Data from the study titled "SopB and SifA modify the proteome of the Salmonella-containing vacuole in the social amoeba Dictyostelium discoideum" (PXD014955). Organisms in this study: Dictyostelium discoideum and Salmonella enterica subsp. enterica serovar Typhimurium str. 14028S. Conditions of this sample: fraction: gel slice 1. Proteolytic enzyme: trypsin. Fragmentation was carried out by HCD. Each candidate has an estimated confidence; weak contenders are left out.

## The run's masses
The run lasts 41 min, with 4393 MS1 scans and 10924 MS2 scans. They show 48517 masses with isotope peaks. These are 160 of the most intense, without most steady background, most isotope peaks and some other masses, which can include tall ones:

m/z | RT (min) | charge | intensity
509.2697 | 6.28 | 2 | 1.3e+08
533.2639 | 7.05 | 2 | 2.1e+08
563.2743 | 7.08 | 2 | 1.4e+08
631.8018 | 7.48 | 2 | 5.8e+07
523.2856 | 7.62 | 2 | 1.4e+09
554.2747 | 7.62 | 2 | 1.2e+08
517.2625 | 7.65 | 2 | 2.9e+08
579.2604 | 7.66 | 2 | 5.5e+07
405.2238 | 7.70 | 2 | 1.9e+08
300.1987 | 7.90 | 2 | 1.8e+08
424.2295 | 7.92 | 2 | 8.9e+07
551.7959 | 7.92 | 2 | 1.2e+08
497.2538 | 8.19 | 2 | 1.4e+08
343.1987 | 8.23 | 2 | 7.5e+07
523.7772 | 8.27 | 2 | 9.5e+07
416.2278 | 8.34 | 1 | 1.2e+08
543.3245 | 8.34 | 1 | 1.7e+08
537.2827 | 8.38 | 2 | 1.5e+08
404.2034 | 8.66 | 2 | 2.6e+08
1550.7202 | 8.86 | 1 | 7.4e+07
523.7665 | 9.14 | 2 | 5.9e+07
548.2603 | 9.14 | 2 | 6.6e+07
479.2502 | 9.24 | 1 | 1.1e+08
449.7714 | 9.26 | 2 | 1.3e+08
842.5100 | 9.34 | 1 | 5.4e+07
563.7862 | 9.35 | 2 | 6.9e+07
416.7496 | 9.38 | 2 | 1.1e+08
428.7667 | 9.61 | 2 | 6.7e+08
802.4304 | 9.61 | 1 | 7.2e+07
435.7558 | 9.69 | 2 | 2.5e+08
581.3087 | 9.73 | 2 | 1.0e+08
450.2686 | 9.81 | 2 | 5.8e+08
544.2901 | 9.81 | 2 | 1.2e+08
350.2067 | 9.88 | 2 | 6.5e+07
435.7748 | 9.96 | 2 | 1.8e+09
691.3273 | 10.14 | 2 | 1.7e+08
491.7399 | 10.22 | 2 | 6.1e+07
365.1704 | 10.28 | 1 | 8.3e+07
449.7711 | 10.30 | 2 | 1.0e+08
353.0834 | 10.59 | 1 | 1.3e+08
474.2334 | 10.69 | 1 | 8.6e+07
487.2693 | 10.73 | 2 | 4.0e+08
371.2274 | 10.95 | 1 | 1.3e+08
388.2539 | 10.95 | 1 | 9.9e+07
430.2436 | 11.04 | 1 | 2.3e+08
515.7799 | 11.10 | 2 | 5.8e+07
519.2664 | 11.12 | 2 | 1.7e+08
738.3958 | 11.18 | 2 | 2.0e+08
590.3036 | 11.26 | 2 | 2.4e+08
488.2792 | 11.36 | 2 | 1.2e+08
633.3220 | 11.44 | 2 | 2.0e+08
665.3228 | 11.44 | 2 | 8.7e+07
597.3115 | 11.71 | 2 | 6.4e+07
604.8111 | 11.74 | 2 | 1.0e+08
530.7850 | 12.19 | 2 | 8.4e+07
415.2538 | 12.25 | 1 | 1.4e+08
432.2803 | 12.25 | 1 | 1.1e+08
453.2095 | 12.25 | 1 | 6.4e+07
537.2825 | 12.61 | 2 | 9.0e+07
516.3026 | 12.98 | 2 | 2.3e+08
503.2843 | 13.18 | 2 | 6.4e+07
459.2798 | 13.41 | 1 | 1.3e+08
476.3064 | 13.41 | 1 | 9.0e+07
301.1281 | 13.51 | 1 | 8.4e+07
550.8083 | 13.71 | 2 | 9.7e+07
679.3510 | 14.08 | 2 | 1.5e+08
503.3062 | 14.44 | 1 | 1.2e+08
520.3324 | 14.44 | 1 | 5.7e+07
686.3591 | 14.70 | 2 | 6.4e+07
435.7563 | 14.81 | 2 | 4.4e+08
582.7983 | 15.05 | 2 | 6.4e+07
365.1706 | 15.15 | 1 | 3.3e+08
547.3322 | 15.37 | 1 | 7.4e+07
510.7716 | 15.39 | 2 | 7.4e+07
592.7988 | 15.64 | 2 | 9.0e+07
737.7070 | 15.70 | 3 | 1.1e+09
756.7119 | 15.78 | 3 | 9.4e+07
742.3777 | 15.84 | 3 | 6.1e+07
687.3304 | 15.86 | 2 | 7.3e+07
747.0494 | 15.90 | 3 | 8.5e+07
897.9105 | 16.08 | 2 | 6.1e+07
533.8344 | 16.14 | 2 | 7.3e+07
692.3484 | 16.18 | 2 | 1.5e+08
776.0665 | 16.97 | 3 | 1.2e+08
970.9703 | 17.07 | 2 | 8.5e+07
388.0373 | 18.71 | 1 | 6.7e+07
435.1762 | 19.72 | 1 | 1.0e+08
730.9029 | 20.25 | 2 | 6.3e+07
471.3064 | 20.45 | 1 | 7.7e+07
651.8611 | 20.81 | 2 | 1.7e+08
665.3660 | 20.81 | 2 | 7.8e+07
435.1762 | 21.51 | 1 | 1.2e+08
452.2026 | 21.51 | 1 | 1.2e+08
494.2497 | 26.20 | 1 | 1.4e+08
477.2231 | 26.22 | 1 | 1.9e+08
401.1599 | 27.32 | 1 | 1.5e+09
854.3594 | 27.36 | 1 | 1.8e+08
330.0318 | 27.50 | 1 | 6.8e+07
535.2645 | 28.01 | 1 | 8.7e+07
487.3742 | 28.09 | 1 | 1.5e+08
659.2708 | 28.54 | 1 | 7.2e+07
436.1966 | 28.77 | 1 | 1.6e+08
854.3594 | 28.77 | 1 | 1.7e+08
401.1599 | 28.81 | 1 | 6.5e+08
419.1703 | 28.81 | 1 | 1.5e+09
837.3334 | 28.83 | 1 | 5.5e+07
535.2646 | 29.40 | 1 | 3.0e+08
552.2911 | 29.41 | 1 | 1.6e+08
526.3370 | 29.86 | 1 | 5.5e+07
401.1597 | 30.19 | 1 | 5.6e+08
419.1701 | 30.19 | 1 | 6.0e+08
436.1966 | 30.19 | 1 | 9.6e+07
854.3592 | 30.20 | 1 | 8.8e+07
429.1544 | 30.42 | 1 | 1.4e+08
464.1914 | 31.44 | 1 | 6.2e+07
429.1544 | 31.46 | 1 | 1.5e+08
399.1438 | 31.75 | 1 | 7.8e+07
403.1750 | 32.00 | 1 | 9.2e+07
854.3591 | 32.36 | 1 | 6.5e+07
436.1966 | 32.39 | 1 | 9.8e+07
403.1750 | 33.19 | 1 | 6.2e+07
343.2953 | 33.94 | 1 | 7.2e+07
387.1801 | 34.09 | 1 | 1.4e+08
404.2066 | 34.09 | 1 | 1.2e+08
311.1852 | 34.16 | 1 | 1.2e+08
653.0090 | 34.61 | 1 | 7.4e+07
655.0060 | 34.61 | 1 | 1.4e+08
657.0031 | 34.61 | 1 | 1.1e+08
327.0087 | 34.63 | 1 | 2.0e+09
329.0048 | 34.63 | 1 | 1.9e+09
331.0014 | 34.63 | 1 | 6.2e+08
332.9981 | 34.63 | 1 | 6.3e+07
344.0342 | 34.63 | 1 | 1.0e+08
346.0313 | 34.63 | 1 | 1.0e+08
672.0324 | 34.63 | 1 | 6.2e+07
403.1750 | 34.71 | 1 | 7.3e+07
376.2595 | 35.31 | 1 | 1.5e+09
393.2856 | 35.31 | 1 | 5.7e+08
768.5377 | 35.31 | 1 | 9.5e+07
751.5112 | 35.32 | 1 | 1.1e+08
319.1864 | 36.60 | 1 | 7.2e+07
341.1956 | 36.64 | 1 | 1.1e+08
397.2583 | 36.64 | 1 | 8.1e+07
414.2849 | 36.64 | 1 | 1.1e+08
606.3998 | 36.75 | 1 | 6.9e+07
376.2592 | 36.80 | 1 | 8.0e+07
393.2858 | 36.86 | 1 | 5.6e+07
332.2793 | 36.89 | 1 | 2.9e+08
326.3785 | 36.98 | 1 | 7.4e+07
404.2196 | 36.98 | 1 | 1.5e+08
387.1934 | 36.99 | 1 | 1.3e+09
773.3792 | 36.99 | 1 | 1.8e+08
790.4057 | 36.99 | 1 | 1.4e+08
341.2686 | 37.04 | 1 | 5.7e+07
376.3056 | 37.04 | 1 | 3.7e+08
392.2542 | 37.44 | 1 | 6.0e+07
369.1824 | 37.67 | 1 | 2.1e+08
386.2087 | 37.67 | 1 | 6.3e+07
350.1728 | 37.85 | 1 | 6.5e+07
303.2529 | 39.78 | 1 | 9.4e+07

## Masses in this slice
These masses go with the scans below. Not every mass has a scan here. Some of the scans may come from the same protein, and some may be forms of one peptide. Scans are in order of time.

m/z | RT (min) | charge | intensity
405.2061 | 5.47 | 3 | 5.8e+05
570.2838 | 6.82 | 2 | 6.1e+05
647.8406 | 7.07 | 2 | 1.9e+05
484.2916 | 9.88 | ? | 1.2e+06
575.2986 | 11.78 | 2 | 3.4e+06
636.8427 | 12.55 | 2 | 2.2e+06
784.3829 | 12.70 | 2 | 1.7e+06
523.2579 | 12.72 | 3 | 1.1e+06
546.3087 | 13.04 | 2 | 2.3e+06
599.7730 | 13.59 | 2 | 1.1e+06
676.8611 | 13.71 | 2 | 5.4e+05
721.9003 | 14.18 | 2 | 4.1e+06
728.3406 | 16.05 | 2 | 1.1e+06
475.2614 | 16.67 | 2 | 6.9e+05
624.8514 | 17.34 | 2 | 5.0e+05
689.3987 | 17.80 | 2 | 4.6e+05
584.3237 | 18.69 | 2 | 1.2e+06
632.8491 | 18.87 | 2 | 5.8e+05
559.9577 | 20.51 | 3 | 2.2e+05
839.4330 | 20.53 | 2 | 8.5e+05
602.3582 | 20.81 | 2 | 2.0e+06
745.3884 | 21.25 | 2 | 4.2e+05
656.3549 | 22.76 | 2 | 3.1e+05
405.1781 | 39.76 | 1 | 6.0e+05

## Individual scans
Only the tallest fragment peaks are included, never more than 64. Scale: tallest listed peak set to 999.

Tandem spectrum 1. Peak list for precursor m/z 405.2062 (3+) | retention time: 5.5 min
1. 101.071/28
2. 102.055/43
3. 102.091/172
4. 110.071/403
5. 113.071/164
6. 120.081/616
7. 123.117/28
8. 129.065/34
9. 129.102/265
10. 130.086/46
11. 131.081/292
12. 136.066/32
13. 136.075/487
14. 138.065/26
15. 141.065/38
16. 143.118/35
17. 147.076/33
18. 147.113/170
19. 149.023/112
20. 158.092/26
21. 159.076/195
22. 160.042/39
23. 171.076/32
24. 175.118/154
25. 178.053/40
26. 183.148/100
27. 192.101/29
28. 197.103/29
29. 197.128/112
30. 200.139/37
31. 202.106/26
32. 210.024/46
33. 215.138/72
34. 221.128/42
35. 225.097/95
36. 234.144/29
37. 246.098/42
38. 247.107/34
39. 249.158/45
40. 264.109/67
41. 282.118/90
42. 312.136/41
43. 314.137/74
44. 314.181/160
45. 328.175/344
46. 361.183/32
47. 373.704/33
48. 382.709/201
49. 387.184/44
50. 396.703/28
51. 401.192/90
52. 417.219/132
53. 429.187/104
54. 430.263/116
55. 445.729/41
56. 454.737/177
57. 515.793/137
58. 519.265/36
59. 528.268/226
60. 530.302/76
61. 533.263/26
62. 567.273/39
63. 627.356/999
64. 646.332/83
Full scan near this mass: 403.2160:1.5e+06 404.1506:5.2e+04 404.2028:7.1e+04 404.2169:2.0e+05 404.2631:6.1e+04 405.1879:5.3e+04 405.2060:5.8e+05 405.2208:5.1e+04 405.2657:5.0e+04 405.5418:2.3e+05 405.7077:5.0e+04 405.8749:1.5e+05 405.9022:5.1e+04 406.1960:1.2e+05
Proposed sequence: GTFGSHPINQR (99%)
From: THH1/TOM1/TOM3 domain-containing protein (DDB_G0292988, Q54CF9)
Assignments: 175.118 (y1) | 417.219 (y3) | 530.302 (y4) | 627.356 (y5) | 314.181 (y5++) | 382.709 (y6++) | 454.737 (y8++) | 528.268 (y9++) | 159.076 (b2) | 158.092 (y1-NH3) | 445.729 (y8-H2O++) | 519.265 (y9-H2O++) | 141.065 (b2-H2O) | 131.081 (a2) | 197.103 (internal SH-CO) | 225.097 (internal SH) | 264.109 (internal GSH-H2O) | 282.118 (internal GSH) | 429.187 (internal FGSH) | 101.071 (imm(Q)) | 110.071 (imm(H)) | 120.081 (imm(F))

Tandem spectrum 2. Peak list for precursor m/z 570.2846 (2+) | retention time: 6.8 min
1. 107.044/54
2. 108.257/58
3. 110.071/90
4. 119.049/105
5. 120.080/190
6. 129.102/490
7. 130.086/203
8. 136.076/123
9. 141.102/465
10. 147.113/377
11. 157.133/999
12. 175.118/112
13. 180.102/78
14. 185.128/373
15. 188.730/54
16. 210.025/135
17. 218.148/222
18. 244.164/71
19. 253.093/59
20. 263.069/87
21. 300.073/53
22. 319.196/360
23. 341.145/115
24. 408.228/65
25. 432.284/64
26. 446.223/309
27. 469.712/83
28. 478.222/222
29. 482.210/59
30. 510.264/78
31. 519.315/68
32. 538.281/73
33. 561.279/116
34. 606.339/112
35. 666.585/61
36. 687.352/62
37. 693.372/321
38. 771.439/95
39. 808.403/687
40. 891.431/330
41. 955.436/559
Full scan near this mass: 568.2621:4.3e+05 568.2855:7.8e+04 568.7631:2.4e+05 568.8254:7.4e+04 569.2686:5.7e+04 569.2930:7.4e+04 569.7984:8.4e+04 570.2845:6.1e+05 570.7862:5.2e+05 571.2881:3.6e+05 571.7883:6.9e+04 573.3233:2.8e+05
Proposed sequence: ALM[+15.9949]DSSSITAK (99%)
From: HD protein homolog (htt, Q76P24)
Assignments: 147.113 (y1) | 218.148 (y2) | 319.196 (y3) | 432.284 (y4) | 519.315 (y5) | 606.339 (y6) | 693.372 (y7) | 808.403 (y8) | 955.436 (y9) | 478.222 (y9++) | 185.128 (b2) | 129.102 (y1-H2O) | 130.086 (y1-NH3) | 446.223 (y9-CH4SO++) | 469.712 (y9-NH3++) | 157.133 (a2) | 538.281 (parent-CH4SO++) | 561.279 (parent-H2O++) | 263.069 (internal M[+15.9949]D)

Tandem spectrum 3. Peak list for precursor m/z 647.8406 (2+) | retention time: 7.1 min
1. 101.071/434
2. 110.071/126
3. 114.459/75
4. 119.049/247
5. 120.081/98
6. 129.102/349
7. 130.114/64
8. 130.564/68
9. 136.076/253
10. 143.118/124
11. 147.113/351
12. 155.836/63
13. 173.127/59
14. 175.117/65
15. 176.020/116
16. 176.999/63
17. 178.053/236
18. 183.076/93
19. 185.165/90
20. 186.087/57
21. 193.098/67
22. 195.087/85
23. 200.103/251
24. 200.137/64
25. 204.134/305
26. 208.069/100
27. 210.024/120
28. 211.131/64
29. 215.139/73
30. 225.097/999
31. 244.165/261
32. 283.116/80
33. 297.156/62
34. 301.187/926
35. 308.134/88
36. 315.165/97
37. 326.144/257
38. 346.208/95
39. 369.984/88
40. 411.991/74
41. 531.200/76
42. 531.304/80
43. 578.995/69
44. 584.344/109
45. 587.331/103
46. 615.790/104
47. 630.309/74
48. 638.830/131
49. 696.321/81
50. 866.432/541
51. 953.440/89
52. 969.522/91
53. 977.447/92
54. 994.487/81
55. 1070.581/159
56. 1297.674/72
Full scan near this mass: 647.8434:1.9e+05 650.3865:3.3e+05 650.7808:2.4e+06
Proposed sequence: SHTLEQLGQPGK (99%)
From: Adenylate cyclase, aggregation specific (acaA, Q03100)
Assignments: 147.113 (y1) | 204.134 (y2) | 301.187 (y3) | 969.522 (y9) | 1070.581 (y10) | 225.097 (b2) | 326.144 (b3) | 696.321 (b6) | 866.432 (b8) | 994.487 (b9) | 129.102 (y1-H2O) | 308.134 (b3-H2O) | 638.830 (parent-H2O++) | 186.087 (internal GQ) | 215.139 (internal TL) | 101.071 (imm(Q)) | 110.071 (imm(H))

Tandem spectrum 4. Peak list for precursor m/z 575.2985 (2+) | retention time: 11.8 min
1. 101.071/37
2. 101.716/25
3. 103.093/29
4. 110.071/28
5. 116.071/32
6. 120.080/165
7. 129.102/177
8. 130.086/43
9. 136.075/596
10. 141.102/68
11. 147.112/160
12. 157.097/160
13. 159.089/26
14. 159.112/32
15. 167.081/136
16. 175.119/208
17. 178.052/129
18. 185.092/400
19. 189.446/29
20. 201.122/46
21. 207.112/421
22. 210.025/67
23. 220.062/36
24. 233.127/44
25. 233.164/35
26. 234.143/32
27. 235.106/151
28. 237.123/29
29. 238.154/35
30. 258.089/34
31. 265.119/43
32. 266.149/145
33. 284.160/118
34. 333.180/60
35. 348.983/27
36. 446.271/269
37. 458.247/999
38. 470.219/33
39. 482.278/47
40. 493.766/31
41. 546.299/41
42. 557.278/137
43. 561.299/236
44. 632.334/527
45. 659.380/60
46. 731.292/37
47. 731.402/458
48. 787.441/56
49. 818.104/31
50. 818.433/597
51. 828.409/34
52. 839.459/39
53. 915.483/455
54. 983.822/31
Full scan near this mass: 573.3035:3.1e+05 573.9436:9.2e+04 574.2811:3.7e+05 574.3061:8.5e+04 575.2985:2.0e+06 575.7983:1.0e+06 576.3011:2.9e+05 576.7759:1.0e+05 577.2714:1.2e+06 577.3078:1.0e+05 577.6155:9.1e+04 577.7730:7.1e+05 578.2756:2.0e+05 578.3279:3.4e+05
Proposed sequence: YAPSVADLASR (99%)
From: Succinate dehydrogenase [ubiquinone] flavoprotein subunit, mitochondrial (sdhA, Q9U3X4)
Assignments: 175.119 (y1) | 446.271 (y4) | 561.299 (y5) | 632.334 (y6) | 731.402 (y7) | 818.433 (y8) | 915.483 (y9) | 458.247 (y9++) | 493.766 (y10++) | 235.106 (b2) | 207.112 (a2) | 157.097 (internal PS-CO) | 167.081 (internal PS-H2O) | 185.092 (internal PS) | 266.149 (internal PSV-H2O) | 284.160 (internal PSV) | 136.075 (imm(Y))

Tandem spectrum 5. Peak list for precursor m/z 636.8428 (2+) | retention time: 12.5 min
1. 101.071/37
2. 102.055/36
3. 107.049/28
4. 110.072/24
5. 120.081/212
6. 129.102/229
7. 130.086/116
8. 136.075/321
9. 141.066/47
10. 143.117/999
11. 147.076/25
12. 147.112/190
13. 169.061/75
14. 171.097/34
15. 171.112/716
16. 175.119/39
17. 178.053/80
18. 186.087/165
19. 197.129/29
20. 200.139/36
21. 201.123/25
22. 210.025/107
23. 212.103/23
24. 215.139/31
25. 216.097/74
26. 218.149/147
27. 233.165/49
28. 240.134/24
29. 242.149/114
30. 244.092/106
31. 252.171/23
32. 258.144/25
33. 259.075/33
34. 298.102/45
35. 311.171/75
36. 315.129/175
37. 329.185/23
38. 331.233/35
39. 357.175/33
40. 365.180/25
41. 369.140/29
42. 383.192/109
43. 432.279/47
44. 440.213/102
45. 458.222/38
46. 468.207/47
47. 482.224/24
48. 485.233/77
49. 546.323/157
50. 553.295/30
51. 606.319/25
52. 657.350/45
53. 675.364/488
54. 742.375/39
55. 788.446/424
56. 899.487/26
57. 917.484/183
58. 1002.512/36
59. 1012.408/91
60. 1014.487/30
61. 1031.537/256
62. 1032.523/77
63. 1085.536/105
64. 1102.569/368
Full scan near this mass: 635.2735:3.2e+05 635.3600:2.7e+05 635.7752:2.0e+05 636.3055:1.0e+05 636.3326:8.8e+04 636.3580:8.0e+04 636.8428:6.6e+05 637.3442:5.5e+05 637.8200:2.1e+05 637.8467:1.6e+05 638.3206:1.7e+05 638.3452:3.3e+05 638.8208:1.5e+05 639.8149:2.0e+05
Proposed sequence: AVANEIENTLAK (99%)
From: Succinate dehydrogenase [ubiquinone] flavoprotein subunit, mitochondrial (sdhA, Q9U3X4)
Assignments: 147.112 (y1) | 218.149 (y2) | 331.233 (y3) | 432.279 (y4) | 546.323 (y5) | 675.364 (y6) | 788.446 (y7) | 917.484 (y8) | 1031.537 (y9) | 1102.569 (y10) | 171.112 (b2) | 242.149 (b3) | 485.233 (b5) | 129.102 (y1-H2O) | 130.086 (y1-NH3) | 200.139 (y2-H2O) | 201.123 (y2-NH3) | 657.350 (y6-H2O) | 899.487 (y8-H2O) | 1085.536 (y10-NH3) | 468.207 (b5-NH3) | 143.117 (a2) | 186.087 (internal AN) | 197.129 (internal TL-H2O) | 215.139 (internal TL) | 216.097 (internal NT) | 244.092 (internal NE) | 315.129 (internal ANE) | 357.175 (internal NEI) | 458.222 (internal IENT) | 102.055 (imm(E))

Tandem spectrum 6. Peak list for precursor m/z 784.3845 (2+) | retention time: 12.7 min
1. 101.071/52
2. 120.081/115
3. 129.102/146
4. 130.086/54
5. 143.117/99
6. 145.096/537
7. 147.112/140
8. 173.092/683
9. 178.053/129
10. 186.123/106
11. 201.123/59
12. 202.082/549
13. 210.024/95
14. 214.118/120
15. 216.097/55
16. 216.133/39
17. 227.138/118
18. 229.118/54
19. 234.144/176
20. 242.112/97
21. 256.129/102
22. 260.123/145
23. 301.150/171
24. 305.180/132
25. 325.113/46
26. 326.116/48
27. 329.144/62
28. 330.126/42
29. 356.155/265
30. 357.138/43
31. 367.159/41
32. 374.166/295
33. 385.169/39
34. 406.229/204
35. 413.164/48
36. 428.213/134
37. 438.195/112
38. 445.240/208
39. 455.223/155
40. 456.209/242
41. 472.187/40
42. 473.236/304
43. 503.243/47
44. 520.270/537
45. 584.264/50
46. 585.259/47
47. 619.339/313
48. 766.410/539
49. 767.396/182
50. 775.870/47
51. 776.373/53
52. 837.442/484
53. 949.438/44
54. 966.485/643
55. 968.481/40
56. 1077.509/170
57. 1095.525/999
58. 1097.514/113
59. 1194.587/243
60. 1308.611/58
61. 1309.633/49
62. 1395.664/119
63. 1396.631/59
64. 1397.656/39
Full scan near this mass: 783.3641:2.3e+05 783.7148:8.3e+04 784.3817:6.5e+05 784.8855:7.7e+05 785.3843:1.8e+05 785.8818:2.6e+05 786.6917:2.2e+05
Proposed sequence: TASNVEEAFVNTASK (99%)
From: Ras-related protein Rab-2A (rab2A, P36409)
Assignments: 147.112 (y1) | 234.144 (y2) | 305.180 (y3) | 406.229 (y4) | 520.270 (y5) | 619.339 (y6) | 766.410 (y7) | 837.442 (y8) | 966.485 (y9) | 1095.525 (y10) | 1194.587 (y11) | 1395.664 (y13) | 173.092 (b2) | 260.123 (b3) | 374.166 (b4) | 473.236 (b5) | 129.102 (y1-H2O) | 130.086 (y1-NH3) | 216.133 (y2-H2O) | 503.243 (y5-NH3) | 1077.509 (y10-H2O) | 242.112 (b3-H2O) | 356.155 (b4-H2O) | 357.138 (b4-NH3) | 455.223 (b5-H2O) | 456.209 (b5-NH3) | 584.264 (b6-H2O) | 145.096 (a2) | 445.240 (a5) | 775.870 (parent-NH3++) | 186.123 (internal NV-CO) | 201.123 (internal VE-CO) | 202.082 (internal SN) | 214.118 (internal NV) | 216.097 (internal NT) | 229.118 (internal VE) | 301.150 (internal SNV) | 330.126 (internal EEA) | 120.081 (imm(F)) | 776.373 (parent-NH3++ isotope)

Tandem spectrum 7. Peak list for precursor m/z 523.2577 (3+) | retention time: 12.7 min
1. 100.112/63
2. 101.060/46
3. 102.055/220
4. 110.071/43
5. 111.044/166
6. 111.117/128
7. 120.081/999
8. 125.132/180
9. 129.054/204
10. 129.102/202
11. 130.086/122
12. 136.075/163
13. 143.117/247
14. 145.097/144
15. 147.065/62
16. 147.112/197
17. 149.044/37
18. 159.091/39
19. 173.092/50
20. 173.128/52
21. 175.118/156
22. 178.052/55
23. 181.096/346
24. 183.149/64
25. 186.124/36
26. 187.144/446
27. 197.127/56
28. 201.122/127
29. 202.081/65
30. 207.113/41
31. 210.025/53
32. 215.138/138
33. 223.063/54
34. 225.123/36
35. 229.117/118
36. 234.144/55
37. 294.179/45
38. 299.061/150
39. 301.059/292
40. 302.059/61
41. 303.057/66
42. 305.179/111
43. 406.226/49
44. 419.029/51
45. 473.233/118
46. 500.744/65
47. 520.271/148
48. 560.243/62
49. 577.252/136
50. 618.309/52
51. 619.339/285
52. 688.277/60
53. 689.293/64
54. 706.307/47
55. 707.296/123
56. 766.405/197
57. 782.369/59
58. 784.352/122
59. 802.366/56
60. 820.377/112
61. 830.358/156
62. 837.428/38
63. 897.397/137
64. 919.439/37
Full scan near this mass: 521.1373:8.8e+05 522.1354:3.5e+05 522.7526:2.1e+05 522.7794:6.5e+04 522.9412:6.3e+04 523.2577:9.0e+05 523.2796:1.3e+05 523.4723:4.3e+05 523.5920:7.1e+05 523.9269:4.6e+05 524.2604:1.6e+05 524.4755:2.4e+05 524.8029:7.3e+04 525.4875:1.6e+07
The same neutral mass as scan 6, at another charge and at about the same time. Recurring here: that scan's b5, y1, y2, y3, y4, y5, y6 and y7.
Proposed sequence: TASNVEEAFVNTASK (99%)
From: Ras-related protein Rab-2A (rab2A, P36409)
Assignments: 147.112 (y1) | 234.144 (y2) | 305.179 (y3) | 406.226 (y4) | 520.271 (y5) | 619.339 (y6) | 766.405 (y7) | 173.092 (b2) | 473.233 (b5) | 129.102 (y1-H2O) | 130.086 (y1-NH3) | 784.352 (b8-H2O) | 145.097 (a2) | 102.055 (imm(E)) | 120.081 (imm(F))

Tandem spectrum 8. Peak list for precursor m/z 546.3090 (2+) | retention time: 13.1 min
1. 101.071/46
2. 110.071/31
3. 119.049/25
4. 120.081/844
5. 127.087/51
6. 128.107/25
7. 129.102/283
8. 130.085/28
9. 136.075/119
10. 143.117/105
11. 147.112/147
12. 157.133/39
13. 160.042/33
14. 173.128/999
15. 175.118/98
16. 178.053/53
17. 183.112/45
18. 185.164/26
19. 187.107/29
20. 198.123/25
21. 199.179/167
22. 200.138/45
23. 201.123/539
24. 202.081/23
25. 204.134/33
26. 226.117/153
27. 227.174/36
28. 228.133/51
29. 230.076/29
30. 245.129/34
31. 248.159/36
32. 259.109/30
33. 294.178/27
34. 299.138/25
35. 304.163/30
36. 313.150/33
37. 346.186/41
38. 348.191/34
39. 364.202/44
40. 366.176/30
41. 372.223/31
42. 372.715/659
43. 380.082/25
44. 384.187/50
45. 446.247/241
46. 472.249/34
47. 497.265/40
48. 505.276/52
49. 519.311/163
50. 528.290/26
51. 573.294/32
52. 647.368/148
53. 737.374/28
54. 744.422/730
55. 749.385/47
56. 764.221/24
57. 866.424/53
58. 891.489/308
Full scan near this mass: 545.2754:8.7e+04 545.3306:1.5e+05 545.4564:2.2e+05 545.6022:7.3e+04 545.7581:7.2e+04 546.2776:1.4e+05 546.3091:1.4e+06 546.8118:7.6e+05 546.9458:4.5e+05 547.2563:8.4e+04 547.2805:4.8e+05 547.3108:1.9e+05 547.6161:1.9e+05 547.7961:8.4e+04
Proposed sequence: SIFPQSALTK (90%)
From: Adenylate cyclase, aggregation specific (acaA, Q03100)
Assignments: 147.112 (y1) | 248.159 (y2) | 519.311 (y5) | 647.368 (y6) | 744.422 (y7) | 372.715 (y7++) | 891.489 (y8) | 446.247 (y8++) | 201.123 (b2) | 348.191 (b3) | 573.294 (b5) | 129.102 (y1-H2O) | 130.085 (y1-NH3) | 364.202 (y7-NH3++) | 183.112 (b2-H2O) | 173.128 (a2) | 198.123 (internal PQ-CO) | 226.117 (internal PQ) | 245.129 (internal FP) | 313.150 (internal PQS) | 384.187 (internal PQSA) | 101.071 (imm(Q)) | 120.081 (imm(F))

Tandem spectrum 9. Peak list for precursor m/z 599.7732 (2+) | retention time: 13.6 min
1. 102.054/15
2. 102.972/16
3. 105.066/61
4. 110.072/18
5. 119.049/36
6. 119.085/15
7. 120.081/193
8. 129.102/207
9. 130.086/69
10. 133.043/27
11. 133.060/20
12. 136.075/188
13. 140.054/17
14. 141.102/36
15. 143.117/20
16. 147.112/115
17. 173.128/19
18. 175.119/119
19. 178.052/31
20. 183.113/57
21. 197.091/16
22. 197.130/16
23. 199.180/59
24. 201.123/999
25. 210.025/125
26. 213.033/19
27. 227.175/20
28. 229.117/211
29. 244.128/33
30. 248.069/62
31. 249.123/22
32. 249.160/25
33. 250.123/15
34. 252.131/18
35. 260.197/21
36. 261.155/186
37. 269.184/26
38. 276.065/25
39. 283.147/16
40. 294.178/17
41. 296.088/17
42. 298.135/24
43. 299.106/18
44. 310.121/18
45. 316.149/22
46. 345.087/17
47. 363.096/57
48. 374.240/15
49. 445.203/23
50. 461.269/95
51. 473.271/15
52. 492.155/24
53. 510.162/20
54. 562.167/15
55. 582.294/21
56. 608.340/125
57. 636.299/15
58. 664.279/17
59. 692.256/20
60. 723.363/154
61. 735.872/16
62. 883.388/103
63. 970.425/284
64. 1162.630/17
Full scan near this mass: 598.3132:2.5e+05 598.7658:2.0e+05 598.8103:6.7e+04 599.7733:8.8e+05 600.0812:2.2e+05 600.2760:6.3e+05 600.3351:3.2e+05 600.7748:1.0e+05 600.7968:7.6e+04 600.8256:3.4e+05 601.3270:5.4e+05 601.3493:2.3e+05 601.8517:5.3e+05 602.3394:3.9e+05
Proposed sequence: DLSC[+57.0215]DFSINK (99%)
From: Adenylate cyclase, aggregation specific (acaA, Q03100)
Assignments: 147.112 (y1) | 261.155 (y2) | 374.240 (y3) | 461.269 (y4) | 608.340 (y5) | 723.363 (y6) | 883.388 (y7) | 970.425 (y8) | 229.117 (b2) | 316.149 (b3) | 129.102 (y1-H2O) | 130.086 (y1-NH3) | 244.128 (y2-NH3) | 298.135 (b3-H2O) | 201.123 (a2) | 248.069 (internal SC[+57.0215]) | 276.065 (internal C[+57.0215]D) | 345.087 (internal SC[+57.0215]D-H2O) | 363.096 (internal SC[+57.0215]D) | 510.162 (internal SC[+57.0215]DF) | 120.081 (imm(F)) | 133.043 (imm(C(cam)))

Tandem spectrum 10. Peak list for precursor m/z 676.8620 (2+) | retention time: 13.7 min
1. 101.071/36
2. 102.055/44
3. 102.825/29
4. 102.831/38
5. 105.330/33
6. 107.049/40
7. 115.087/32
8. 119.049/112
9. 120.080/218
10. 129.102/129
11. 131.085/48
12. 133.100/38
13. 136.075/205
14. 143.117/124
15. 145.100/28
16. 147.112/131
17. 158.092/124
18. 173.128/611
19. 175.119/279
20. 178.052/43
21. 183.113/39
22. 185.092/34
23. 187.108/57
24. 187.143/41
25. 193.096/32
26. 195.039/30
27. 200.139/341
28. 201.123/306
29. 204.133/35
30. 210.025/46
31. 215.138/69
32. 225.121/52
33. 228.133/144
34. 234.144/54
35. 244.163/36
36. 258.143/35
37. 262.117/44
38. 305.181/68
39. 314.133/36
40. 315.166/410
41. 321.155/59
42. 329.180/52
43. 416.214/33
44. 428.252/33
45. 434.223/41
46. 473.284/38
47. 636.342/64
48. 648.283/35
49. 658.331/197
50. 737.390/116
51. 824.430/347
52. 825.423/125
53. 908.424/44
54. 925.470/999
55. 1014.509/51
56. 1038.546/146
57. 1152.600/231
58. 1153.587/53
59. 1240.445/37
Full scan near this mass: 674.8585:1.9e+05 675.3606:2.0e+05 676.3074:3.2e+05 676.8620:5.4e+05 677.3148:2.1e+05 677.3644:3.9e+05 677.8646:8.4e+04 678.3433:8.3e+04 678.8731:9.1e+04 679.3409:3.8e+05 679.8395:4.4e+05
Proposed sequence: SINITSTYNLAR (99%)
From: RNA polymerase II complex component (ctr9, Q54Y92)
Assignments: 175.119 (y1) | 473.284 (y4) | 636.342 (y5) | 737.390 (y6) | 824.430 (y7) | 925.470 (y8) | 1038.546 (y9) | 1152.600 (y10) | 201.123 (b2) | 315.166 (b3) | 428.252 (b4) | 158.092 (y1-NH3) | 183.113 (b2-H2O) | 173.128 (a2) | 187.143 (internal IT-CO) | 200.139 (internal IN-CO) | 215.138 (internal IT) | 228.133 (internal IN) | 329.180 (internal NIT) | 416.214 (internal NITS) | 136.075 (imm(Y))

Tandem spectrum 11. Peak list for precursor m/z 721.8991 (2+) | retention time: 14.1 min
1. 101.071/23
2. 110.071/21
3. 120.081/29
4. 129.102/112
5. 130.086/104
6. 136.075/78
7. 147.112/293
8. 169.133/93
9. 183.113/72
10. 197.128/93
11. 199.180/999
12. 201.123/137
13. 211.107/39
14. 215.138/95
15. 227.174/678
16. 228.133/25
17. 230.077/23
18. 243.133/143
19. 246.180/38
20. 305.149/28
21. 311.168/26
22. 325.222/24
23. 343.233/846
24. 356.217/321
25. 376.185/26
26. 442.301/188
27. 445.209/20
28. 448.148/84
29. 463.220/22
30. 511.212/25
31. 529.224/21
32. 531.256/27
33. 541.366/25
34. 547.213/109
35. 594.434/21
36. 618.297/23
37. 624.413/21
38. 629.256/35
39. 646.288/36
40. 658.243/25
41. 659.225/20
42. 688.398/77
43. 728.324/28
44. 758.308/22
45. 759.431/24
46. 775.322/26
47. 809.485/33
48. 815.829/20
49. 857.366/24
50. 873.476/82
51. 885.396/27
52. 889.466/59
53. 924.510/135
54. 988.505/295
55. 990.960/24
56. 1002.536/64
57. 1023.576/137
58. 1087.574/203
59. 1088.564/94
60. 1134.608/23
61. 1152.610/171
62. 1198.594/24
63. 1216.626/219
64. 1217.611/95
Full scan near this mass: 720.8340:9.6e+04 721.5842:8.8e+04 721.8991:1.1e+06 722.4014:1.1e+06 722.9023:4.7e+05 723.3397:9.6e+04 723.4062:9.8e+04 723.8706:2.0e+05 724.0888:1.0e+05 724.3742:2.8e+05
Proposed sequence: LLEVDNAM[+15.9949]VVPVK (99%)
From: Cytochrome c oxidase subunit 1+2 (cox1/2, O21042)
Assignments: 147.112 (y1) | 246.180 (y2) | 343.233 (y3) | 442.301 (y4) | 541.366 (y5) | 688.398 (y6) | 759.431 (y7) | 873.476 (y8) | 988.505 (y9) | 1087.574 (y10) | 1216.626 (y11) | 227.174 (b2) | 356.217 (b3) | 129.102 (y1-H2O) | 130.086 (y1-NH3) | 325.222 (y3-H2O) | 809.485 (y8-CH4SO) | 924.510 (y9-CH4SO) | 1023.576 (y10-CH4SO) | 1198.594 (y11-H2O) | 885.396 (b8-NH3) | 199.180 (a2) | 169.133 (internal VP-CO) | 197.128 (internal VP) | 215.138 (internal LE-CO) | 230.077 (internal DN) | 243.133 (internal LE) | 448.148 (internal DNAM[+15.9949])

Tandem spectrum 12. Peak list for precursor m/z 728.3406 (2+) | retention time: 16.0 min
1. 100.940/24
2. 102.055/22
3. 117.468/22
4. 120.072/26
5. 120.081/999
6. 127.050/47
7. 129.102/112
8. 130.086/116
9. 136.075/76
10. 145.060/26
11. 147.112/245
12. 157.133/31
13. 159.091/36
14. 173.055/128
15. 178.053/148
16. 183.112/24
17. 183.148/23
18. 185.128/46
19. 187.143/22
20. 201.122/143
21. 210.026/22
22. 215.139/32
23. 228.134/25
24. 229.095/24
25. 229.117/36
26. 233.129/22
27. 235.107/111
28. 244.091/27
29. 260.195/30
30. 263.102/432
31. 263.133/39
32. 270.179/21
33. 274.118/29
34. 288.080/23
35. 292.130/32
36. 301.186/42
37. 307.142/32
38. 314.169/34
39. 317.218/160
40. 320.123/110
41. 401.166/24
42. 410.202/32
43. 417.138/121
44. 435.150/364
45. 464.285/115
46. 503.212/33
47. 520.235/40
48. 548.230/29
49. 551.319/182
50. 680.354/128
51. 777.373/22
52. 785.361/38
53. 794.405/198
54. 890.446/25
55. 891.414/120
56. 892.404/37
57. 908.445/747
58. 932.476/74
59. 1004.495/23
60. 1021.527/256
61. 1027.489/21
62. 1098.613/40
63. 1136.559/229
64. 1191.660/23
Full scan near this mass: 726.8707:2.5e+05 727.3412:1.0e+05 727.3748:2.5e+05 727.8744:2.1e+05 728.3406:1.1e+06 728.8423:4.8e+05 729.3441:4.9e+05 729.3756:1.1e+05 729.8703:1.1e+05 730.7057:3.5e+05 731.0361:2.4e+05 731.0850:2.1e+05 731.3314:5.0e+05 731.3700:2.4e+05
Proposed sequence: GDFDINNESFGIK (99%)
From: Ras-related protein Rab-2A (rab2A, P36409)
Assignments: 147.112 (y1) | 260.195 (y2) | 317.218 (y3) | 464.285 (y4) | 551.319 (y5) | 680.354 (y6) | 794.405 (y7) | 908.445 (y8) | 1021.527 (y9) | 1136.559 (y10) | 173.055 (b2) | 320.123 (b3) | 435.150 (b4) | 548.230 (b5) | 129.102 (y1-H2O) | 130.086 (y1-NH3) | 777.373 (y7-NH3) | 891.414 (y8-NH3) | 1004.495 (y9-NH3) | 417.138 (b4-H2O) | 145.060 (a2) | 292.130 (a3) | 520.235 (a5) | 201.122 (internal DI-CO) | 228.134 (internal IN) | 229.095 (internal NN) | 229.117 (internal DI) | 235.107 (internal SF) | 244.091 (internal NE) | 263.102 (internal DF) | 102.055 (imm(E)) | 120.081 (imm(F))

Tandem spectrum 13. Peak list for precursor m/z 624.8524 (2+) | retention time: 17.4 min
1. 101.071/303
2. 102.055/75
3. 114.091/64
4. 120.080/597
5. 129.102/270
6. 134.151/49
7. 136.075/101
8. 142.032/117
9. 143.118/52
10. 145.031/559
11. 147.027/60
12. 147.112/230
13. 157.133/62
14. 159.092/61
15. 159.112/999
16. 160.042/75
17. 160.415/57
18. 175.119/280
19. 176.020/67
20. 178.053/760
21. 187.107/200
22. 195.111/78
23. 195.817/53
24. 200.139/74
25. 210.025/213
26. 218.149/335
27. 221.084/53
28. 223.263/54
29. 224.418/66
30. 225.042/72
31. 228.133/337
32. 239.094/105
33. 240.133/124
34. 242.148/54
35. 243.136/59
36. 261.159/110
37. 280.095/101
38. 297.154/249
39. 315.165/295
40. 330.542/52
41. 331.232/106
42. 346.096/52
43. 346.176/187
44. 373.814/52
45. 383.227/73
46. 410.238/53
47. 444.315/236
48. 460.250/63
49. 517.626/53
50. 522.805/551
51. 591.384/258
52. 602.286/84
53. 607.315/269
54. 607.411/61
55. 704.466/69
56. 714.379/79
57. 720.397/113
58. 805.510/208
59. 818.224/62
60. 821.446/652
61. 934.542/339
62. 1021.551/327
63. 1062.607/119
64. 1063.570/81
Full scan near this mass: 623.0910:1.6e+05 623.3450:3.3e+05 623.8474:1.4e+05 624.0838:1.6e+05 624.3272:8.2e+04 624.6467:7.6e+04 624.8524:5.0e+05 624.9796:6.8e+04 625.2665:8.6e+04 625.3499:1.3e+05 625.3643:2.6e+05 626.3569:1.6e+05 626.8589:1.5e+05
Proposed sequence: INSITIFGIDR (99%)
From: HD protein homolog (htt, Q76P24)
Assignments: 175.119 (y1) | 460.250 (y4) | 607.315 (y5) | 720.397 (y6) | 821.446 (y7) | 934.542 (y8) | 1021.551 (y9) | 228.133 (b2) | 315.165 (b3) | 297.154 (b3-H2O) | 410.238 (b4-H2O) | 200.139 (a2) | 120.080 (imm(F))

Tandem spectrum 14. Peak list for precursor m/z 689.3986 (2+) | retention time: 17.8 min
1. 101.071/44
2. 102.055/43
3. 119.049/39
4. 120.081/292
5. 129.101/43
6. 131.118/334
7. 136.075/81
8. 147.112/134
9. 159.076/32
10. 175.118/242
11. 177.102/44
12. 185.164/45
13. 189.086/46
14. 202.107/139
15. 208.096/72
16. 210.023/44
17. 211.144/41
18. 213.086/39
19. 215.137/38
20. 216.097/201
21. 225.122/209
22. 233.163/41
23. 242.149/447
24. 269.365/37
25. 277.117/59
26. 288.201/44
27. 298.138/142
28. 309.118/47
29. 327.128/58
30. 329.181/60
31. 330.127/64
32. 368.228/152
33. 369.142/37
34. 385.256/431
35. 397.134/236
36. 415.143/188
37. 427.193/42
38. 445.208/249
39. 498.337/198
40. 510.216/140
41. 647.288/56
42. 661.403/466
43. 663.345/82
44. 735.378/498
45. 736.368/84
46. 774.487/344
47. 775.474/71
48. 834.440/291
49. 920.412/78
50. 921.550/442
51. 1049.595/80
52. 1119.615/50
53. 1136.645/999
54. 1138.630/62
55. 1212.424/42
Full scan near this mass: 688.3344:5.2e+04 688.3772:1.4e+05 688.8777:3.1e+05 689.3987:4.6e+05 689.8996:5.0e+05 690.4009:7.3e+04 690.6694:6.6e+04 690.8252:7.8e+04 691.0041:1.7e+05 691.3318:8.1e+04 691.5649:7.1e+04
Proposed sequence: IQSQFIYIPIR (99%)
From: RNA polymerase II complex component (ctr9, Q54Y92)
Assignments: 175.118 (y1) | 288.201 (y2) | 385.256 (y3) | 498.337 (y4) | 661.403 (y5) | 774.487 (y6) | 921.550 (y7) | 1049.595 (y8) | 1136.645 (y9) | 242.149 (b2) | 329.181 (b3) | 368.228 (y3-NH3) | 1119.615 (y9-NH3) | 225.122 (b2-NH3) | 211.144 (internal IP) | 216.097 (internal QS) | 101.071 (imm(Q)) | 120.081 (imm(F)) | 136.075 (imm(Y))

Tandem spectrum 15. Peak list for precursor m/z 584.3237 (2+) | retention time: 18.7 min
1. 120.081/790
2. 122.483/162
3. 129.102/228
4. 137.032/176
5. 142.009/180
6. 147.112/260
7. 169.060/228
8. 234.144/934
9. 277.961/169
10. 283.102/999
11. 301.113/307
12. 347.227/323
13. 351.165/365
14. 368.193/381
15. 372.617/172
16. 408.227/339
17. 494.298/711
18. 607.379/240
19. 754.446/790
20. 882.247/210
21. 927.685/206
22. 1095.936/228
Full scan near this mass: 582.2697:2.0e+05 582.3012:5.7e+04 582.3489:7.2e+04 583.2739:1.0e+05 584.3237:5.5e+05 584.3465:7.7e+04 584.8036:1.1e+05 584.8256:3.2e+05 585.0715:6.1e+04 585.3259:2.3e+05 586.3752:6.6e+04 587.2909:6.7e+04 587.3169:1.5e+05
Proposed sequence: EGNIFIFISK (99%)
From: Cytochrome c oxidase subunit 1+2 (cox1/2, O21042)
Assignments: 147.112 (y1) | 234.144 (y2) | 347.227 (y3) | 494.298 (y4) | 607.379 (y5) | 754.446 (y6) | 301.113 (b3) | 129.102 (y1-H2O) | 169.060 (b2-H2O) | 283.102 (b3-H2O) | 408.227 (internal FIF) | 120.081 (imm(F))

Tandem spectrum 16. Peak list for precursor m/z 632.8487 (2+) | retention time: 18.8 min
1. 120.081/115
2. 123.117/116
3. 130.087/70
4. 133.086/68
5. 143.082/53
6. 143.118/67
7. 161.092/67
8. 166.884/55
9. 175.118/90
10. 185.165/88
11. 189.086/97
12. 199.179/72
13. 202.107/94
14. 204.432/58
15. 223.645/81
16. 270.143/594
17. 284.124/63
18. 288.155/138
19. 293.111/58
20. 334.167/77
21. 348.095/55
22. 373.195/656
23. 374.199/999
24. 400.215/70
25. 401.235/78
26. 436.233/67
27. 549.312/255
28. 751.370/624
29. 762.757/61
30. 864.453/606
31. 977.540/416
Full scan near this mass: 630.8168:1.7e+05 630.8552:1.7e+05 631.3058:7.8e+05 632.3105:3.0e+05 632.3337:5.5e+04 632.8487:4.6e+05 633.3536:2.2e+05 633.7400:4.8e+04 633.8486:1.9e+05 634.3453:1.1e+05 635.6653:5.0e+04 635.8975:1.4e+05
Proposed sequence: STVLLSDLFNR (99%)
From: HD protein homolog (htt, Q76P24)
Assignments: 175.118 (y1) | 436.233 (y3) | 549.312 (y4) | 751.370 (y6) | 864.453 (y7) | 977.540 (y8) | 189.086 (b2) | 288.155 (b3) | 401.235 (b4) | 270.143 (b3-H2O) | 161.092 (a2) | 120.081 (imm(F))

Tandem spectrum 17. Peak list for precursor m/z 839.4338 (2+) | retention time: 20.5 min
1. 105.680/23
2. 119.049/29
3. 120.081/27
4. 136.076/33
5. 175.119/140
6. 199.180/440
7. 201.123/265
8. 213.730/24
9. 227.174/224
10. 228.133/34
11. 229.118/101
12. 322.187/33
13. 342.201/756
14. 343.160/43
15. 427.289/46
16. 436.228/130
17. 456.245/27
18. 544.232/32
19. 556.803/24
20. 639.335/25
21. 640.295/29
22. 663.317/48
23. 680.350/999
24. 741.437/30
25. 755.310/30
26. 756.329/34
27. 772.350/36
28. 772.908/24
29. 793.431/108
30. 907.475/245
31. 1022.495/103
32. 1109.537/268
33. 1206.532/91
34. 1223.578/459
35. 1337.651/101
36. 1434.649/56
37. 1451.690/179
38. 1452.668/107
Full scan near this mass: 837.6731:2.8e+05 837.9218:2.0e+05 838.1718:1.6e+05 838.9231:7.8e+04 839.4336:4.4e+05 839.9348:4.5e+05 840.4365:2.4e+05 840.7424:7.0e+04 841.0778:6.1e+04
Proposed sequence: ILDINSDNLPFNFR (99%)
From: THH1/TOM1/TOM3 domain-containing protein (DDB_G0292988, Q54CF9)
Assignments: 175.119 (y1) | 322.187 (y2) | 436.228 (y3) | 680.350 (y5) | 793.431 (y6) | 907.475 (y7) | 1022.495 (y8) | 1109.537 (y9) | 1223.578 (y10) | 1451.690 (y12) | 227.174 (b2) | 342.201 (b3) | 663.317 (y5-NH3) | 1434.649 (y12-NH3) | 639.335 (b6-NH3) | 199.180 (a2) | 201.123 (internal LD-CO) | 228.133 (internal IN) | 229.118 (internal LD) | 343.160 (internal DIN) | 456.245 (internal LDIN) | 120.081 (imm(F))

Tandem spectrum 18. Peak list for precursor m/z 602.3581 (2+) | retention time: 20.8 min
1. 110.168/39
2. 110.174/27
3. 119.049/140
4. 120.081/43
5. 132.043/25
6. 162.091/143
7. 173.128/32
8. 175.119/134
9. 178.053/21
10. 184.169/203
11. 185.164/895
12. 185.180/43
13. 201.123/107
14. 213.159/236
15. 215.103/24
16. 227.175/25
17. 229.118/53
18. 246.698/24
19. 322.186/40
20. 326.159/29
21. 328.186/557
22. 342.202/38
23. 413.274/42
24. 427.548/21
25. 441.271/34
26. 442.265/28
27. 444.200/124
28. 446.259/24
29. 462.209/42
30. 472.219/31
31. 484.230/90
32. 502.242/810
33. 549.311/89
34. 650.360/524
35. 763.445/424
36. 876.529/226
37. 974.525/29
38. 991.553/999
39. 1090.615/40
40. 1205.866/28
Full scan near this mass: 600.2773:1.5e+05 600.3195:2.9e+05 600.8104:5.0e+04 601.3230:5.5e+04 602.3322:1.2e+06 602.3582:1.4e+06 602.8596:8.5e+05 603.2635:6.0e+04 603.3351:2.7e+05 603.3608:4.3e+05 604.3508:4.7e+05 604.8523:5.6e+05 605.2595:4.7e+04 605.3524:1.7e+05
Proposed sequence: LVDLLTQVFR (99%)
From: Adenylate cyclase, aggregation specific (acaA, Q03100)
Assignments: 175.119 (y1) | 322.186 (y2) | 549.311 (y4) | 650.360 (y5) | 763.445 (y6) | 876.529 (y7) | 991.553 (y8) | 1090.615 (y9) | 213.159 (b2) | 328.186 (b3) | 441.271 (b4) | 974.525 (y8-NH3) | 185.164 (a2) | 413.274 (a4) | 201.123 (internal DL-CO) | 215.103 (internal VD) | 227.175 (internal LL) | 229.118 (internal DL) | 342.202 (internal DLL) | 442.265 (internal LTQV) | 120.081 (imm(F))

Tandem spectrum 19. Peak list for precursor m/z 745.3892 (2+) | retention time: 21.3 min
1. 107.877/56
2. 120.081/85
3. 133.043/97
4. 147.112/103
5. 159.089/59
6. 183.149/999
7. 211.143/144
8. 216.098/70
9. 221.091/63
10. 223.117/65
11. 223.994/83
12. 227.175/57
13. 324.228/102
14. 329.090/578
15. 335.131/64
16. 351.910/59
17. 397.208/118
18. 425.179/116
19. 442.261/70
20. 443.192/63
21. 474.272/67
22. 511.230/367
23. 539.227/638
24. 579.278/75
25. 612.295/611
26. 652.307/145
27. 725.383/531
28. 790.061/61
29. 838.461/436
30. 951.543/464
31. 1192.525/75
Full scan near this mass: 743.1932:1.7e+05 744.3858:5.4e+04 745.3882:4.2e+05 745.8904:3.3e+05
Proposed sequence: [-17.0265]-QGC[+57.0215]PILLISQYSK (99%)
From: THH1/TOM1/TOM3 domain-containing protein (DDB_G0292988, Q54CF9)
Assignments: 147.112 (y1) | 397.208 (y3) | 612.295 (y5) | 725.383 (y6) | 838.461 (y7) | 951.543 (y8) | 329.090 (b3) | 539.227 (b5) | 652.307 (b6) | 511.230 (a5) | 183.149 (internal PI-CO) | 211.143 (internal PI) | 216.098 (internal SQ) | 227.175 (internal IL) | 324.228 (internal PIL) | 133.043 (imm(C(cam)))

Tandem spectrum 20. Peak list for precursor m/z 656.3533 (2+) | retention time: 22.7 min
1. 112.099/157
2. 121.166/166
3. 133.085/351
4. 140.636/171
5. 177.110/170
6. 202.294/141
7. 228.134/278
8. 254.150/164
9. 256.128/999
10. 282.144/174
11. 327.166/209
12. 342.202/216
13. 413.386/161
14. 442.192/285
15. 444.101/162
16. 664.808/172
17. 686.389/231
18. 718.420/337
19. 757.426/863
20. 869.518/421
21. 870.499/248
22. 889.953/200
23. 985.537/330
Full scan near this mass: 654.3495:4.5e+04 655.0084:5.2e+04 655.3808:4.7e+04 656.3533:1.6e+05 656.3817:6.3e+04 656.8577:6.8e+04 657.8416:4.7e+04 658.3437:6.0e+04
Proposed sequence: [+27.9949]-GGLADLANAVINR (40%); something unlisted (60%)
From: Adenylate cyclase, aggregation specific (acaA, Q03100), if the peptide is right
Assignments: 686.389 (y6) | 757.426 (y7) | 870.499 (y8) | 985.537 (y9) | 256.128 (b3) | 327.166 (b4) | 442.192 (b5) | 228.134 (a3)

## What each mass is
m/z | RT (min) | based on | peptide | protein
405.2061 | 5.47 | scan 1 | GTFGSHPINQR | THH1/TOM1/TOM3 domain-containing protein (Q54CF9)
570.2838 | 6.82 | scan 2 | ALM[+15.9949]DSSSITAK | htt
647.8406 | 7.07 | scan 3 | SHTLEQLGQPGK | acaA
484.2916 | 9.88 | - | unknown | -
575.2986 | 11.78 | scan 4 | YAPSVADLASR | sdhA
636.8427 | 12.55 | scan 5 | AVANEIENTLAK | sdhA
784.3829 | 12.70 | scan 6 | TASNVEEAFVNTASK | rab2A
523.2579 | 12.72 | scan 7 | TASNVEEAFVNTASK | rab2A
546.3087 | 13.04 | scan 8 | SIFPQSALTK | acaA
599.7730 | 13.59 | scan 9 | DLSC[+57.0215]DFSINK | acaA
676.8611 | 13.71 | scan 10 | SINITSTYNLAR | ctr9
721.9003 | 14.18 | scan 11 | LLEVDNAM[+15.9949]VVPVK | cox1/2
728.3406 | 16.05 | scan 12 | GDFDINNESFGIK | rab2A
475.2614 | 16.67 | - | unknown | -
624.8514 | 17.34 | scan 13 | INSITIFGIDR | htt
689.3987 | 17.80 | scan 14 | IQSQFIYIPIR | ctr9
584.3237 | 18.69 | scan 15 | EGNIFIFISK | cox1/2
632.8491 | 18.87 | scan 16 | STVLLSDLFNR | htt
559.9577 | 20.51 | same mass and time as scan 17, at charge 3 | ILDINSDNLPFNFR | THH1/TOM1/TOM3 domain-containing protein (Q54CF9)
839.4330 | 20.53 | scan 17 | ILDINSDNLPFNFR | THH1/TOM1/TOM3 domain-containing protein (Q54CF9)
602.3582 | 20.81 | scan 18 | LVDLLTQVFR | acaA
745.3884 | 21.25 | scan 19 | [-17.0265]-QGC[+57.0215]PILLISQYSK | THH1/TOM1/TOM3 domain-containing protein (Q54CF9)
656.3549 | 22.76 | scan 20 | [+27.9949]-GGLADLANAVINR (only a guess) | acaA, if the peptide is right
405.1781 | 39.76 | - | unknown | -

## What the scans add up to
- Scans 1, 17 and 19: 3 peptides of THH1/TOM1/TOM3 domain-containing protein (DDB_G0292988, Q54CF9). These scans cover residues 165-175, 1073-1086 and 1229-1241 of its 1677 residues.
- Scans 2, 13 and 16: 3 peptides of HD protein homolog (htt, Q76P24). These scans cover residues 642-652, 1016-1026 and 2594-2604 of its 3095 residues.
- Scans 3, 8, 9 and 18: 4 peptides of Adenylate cyclase, aggregation specific (acaA, Q03100). These scans cover residues 460-469, 657-668, 732-741 and 1155-1164 of its 1407 residues. Scan 20 may belong here too.
- Scans 4 and 5: 2 peptides of Succinate dehydrogenase [ubiquinone] flavoprotein subunit, mitochondrial (sdhA, Q9U3X4). These scans cover residues 308-318 and 444-455 of its 626 residues.
- Scans 6, 7 and 12: 2 peptides of Ras-related protein Rab-2A (rab2A, P36409). These scans cover residues 151-165 and 173-185 of its 207 residues.
- Scans 10 and 14: 2 peptides of RNA polymerase II complex component (ctr9, Q54Y92). These scans cover residues 5-15 and 526-537 of its 1106 residues.
- Scans 11 and 15: 2 peptides of Cytochrome c oxidase subunit 1+2 (cox1/2, O21042). These scans cover residues 15-24 and 673-685 of its 764 residues.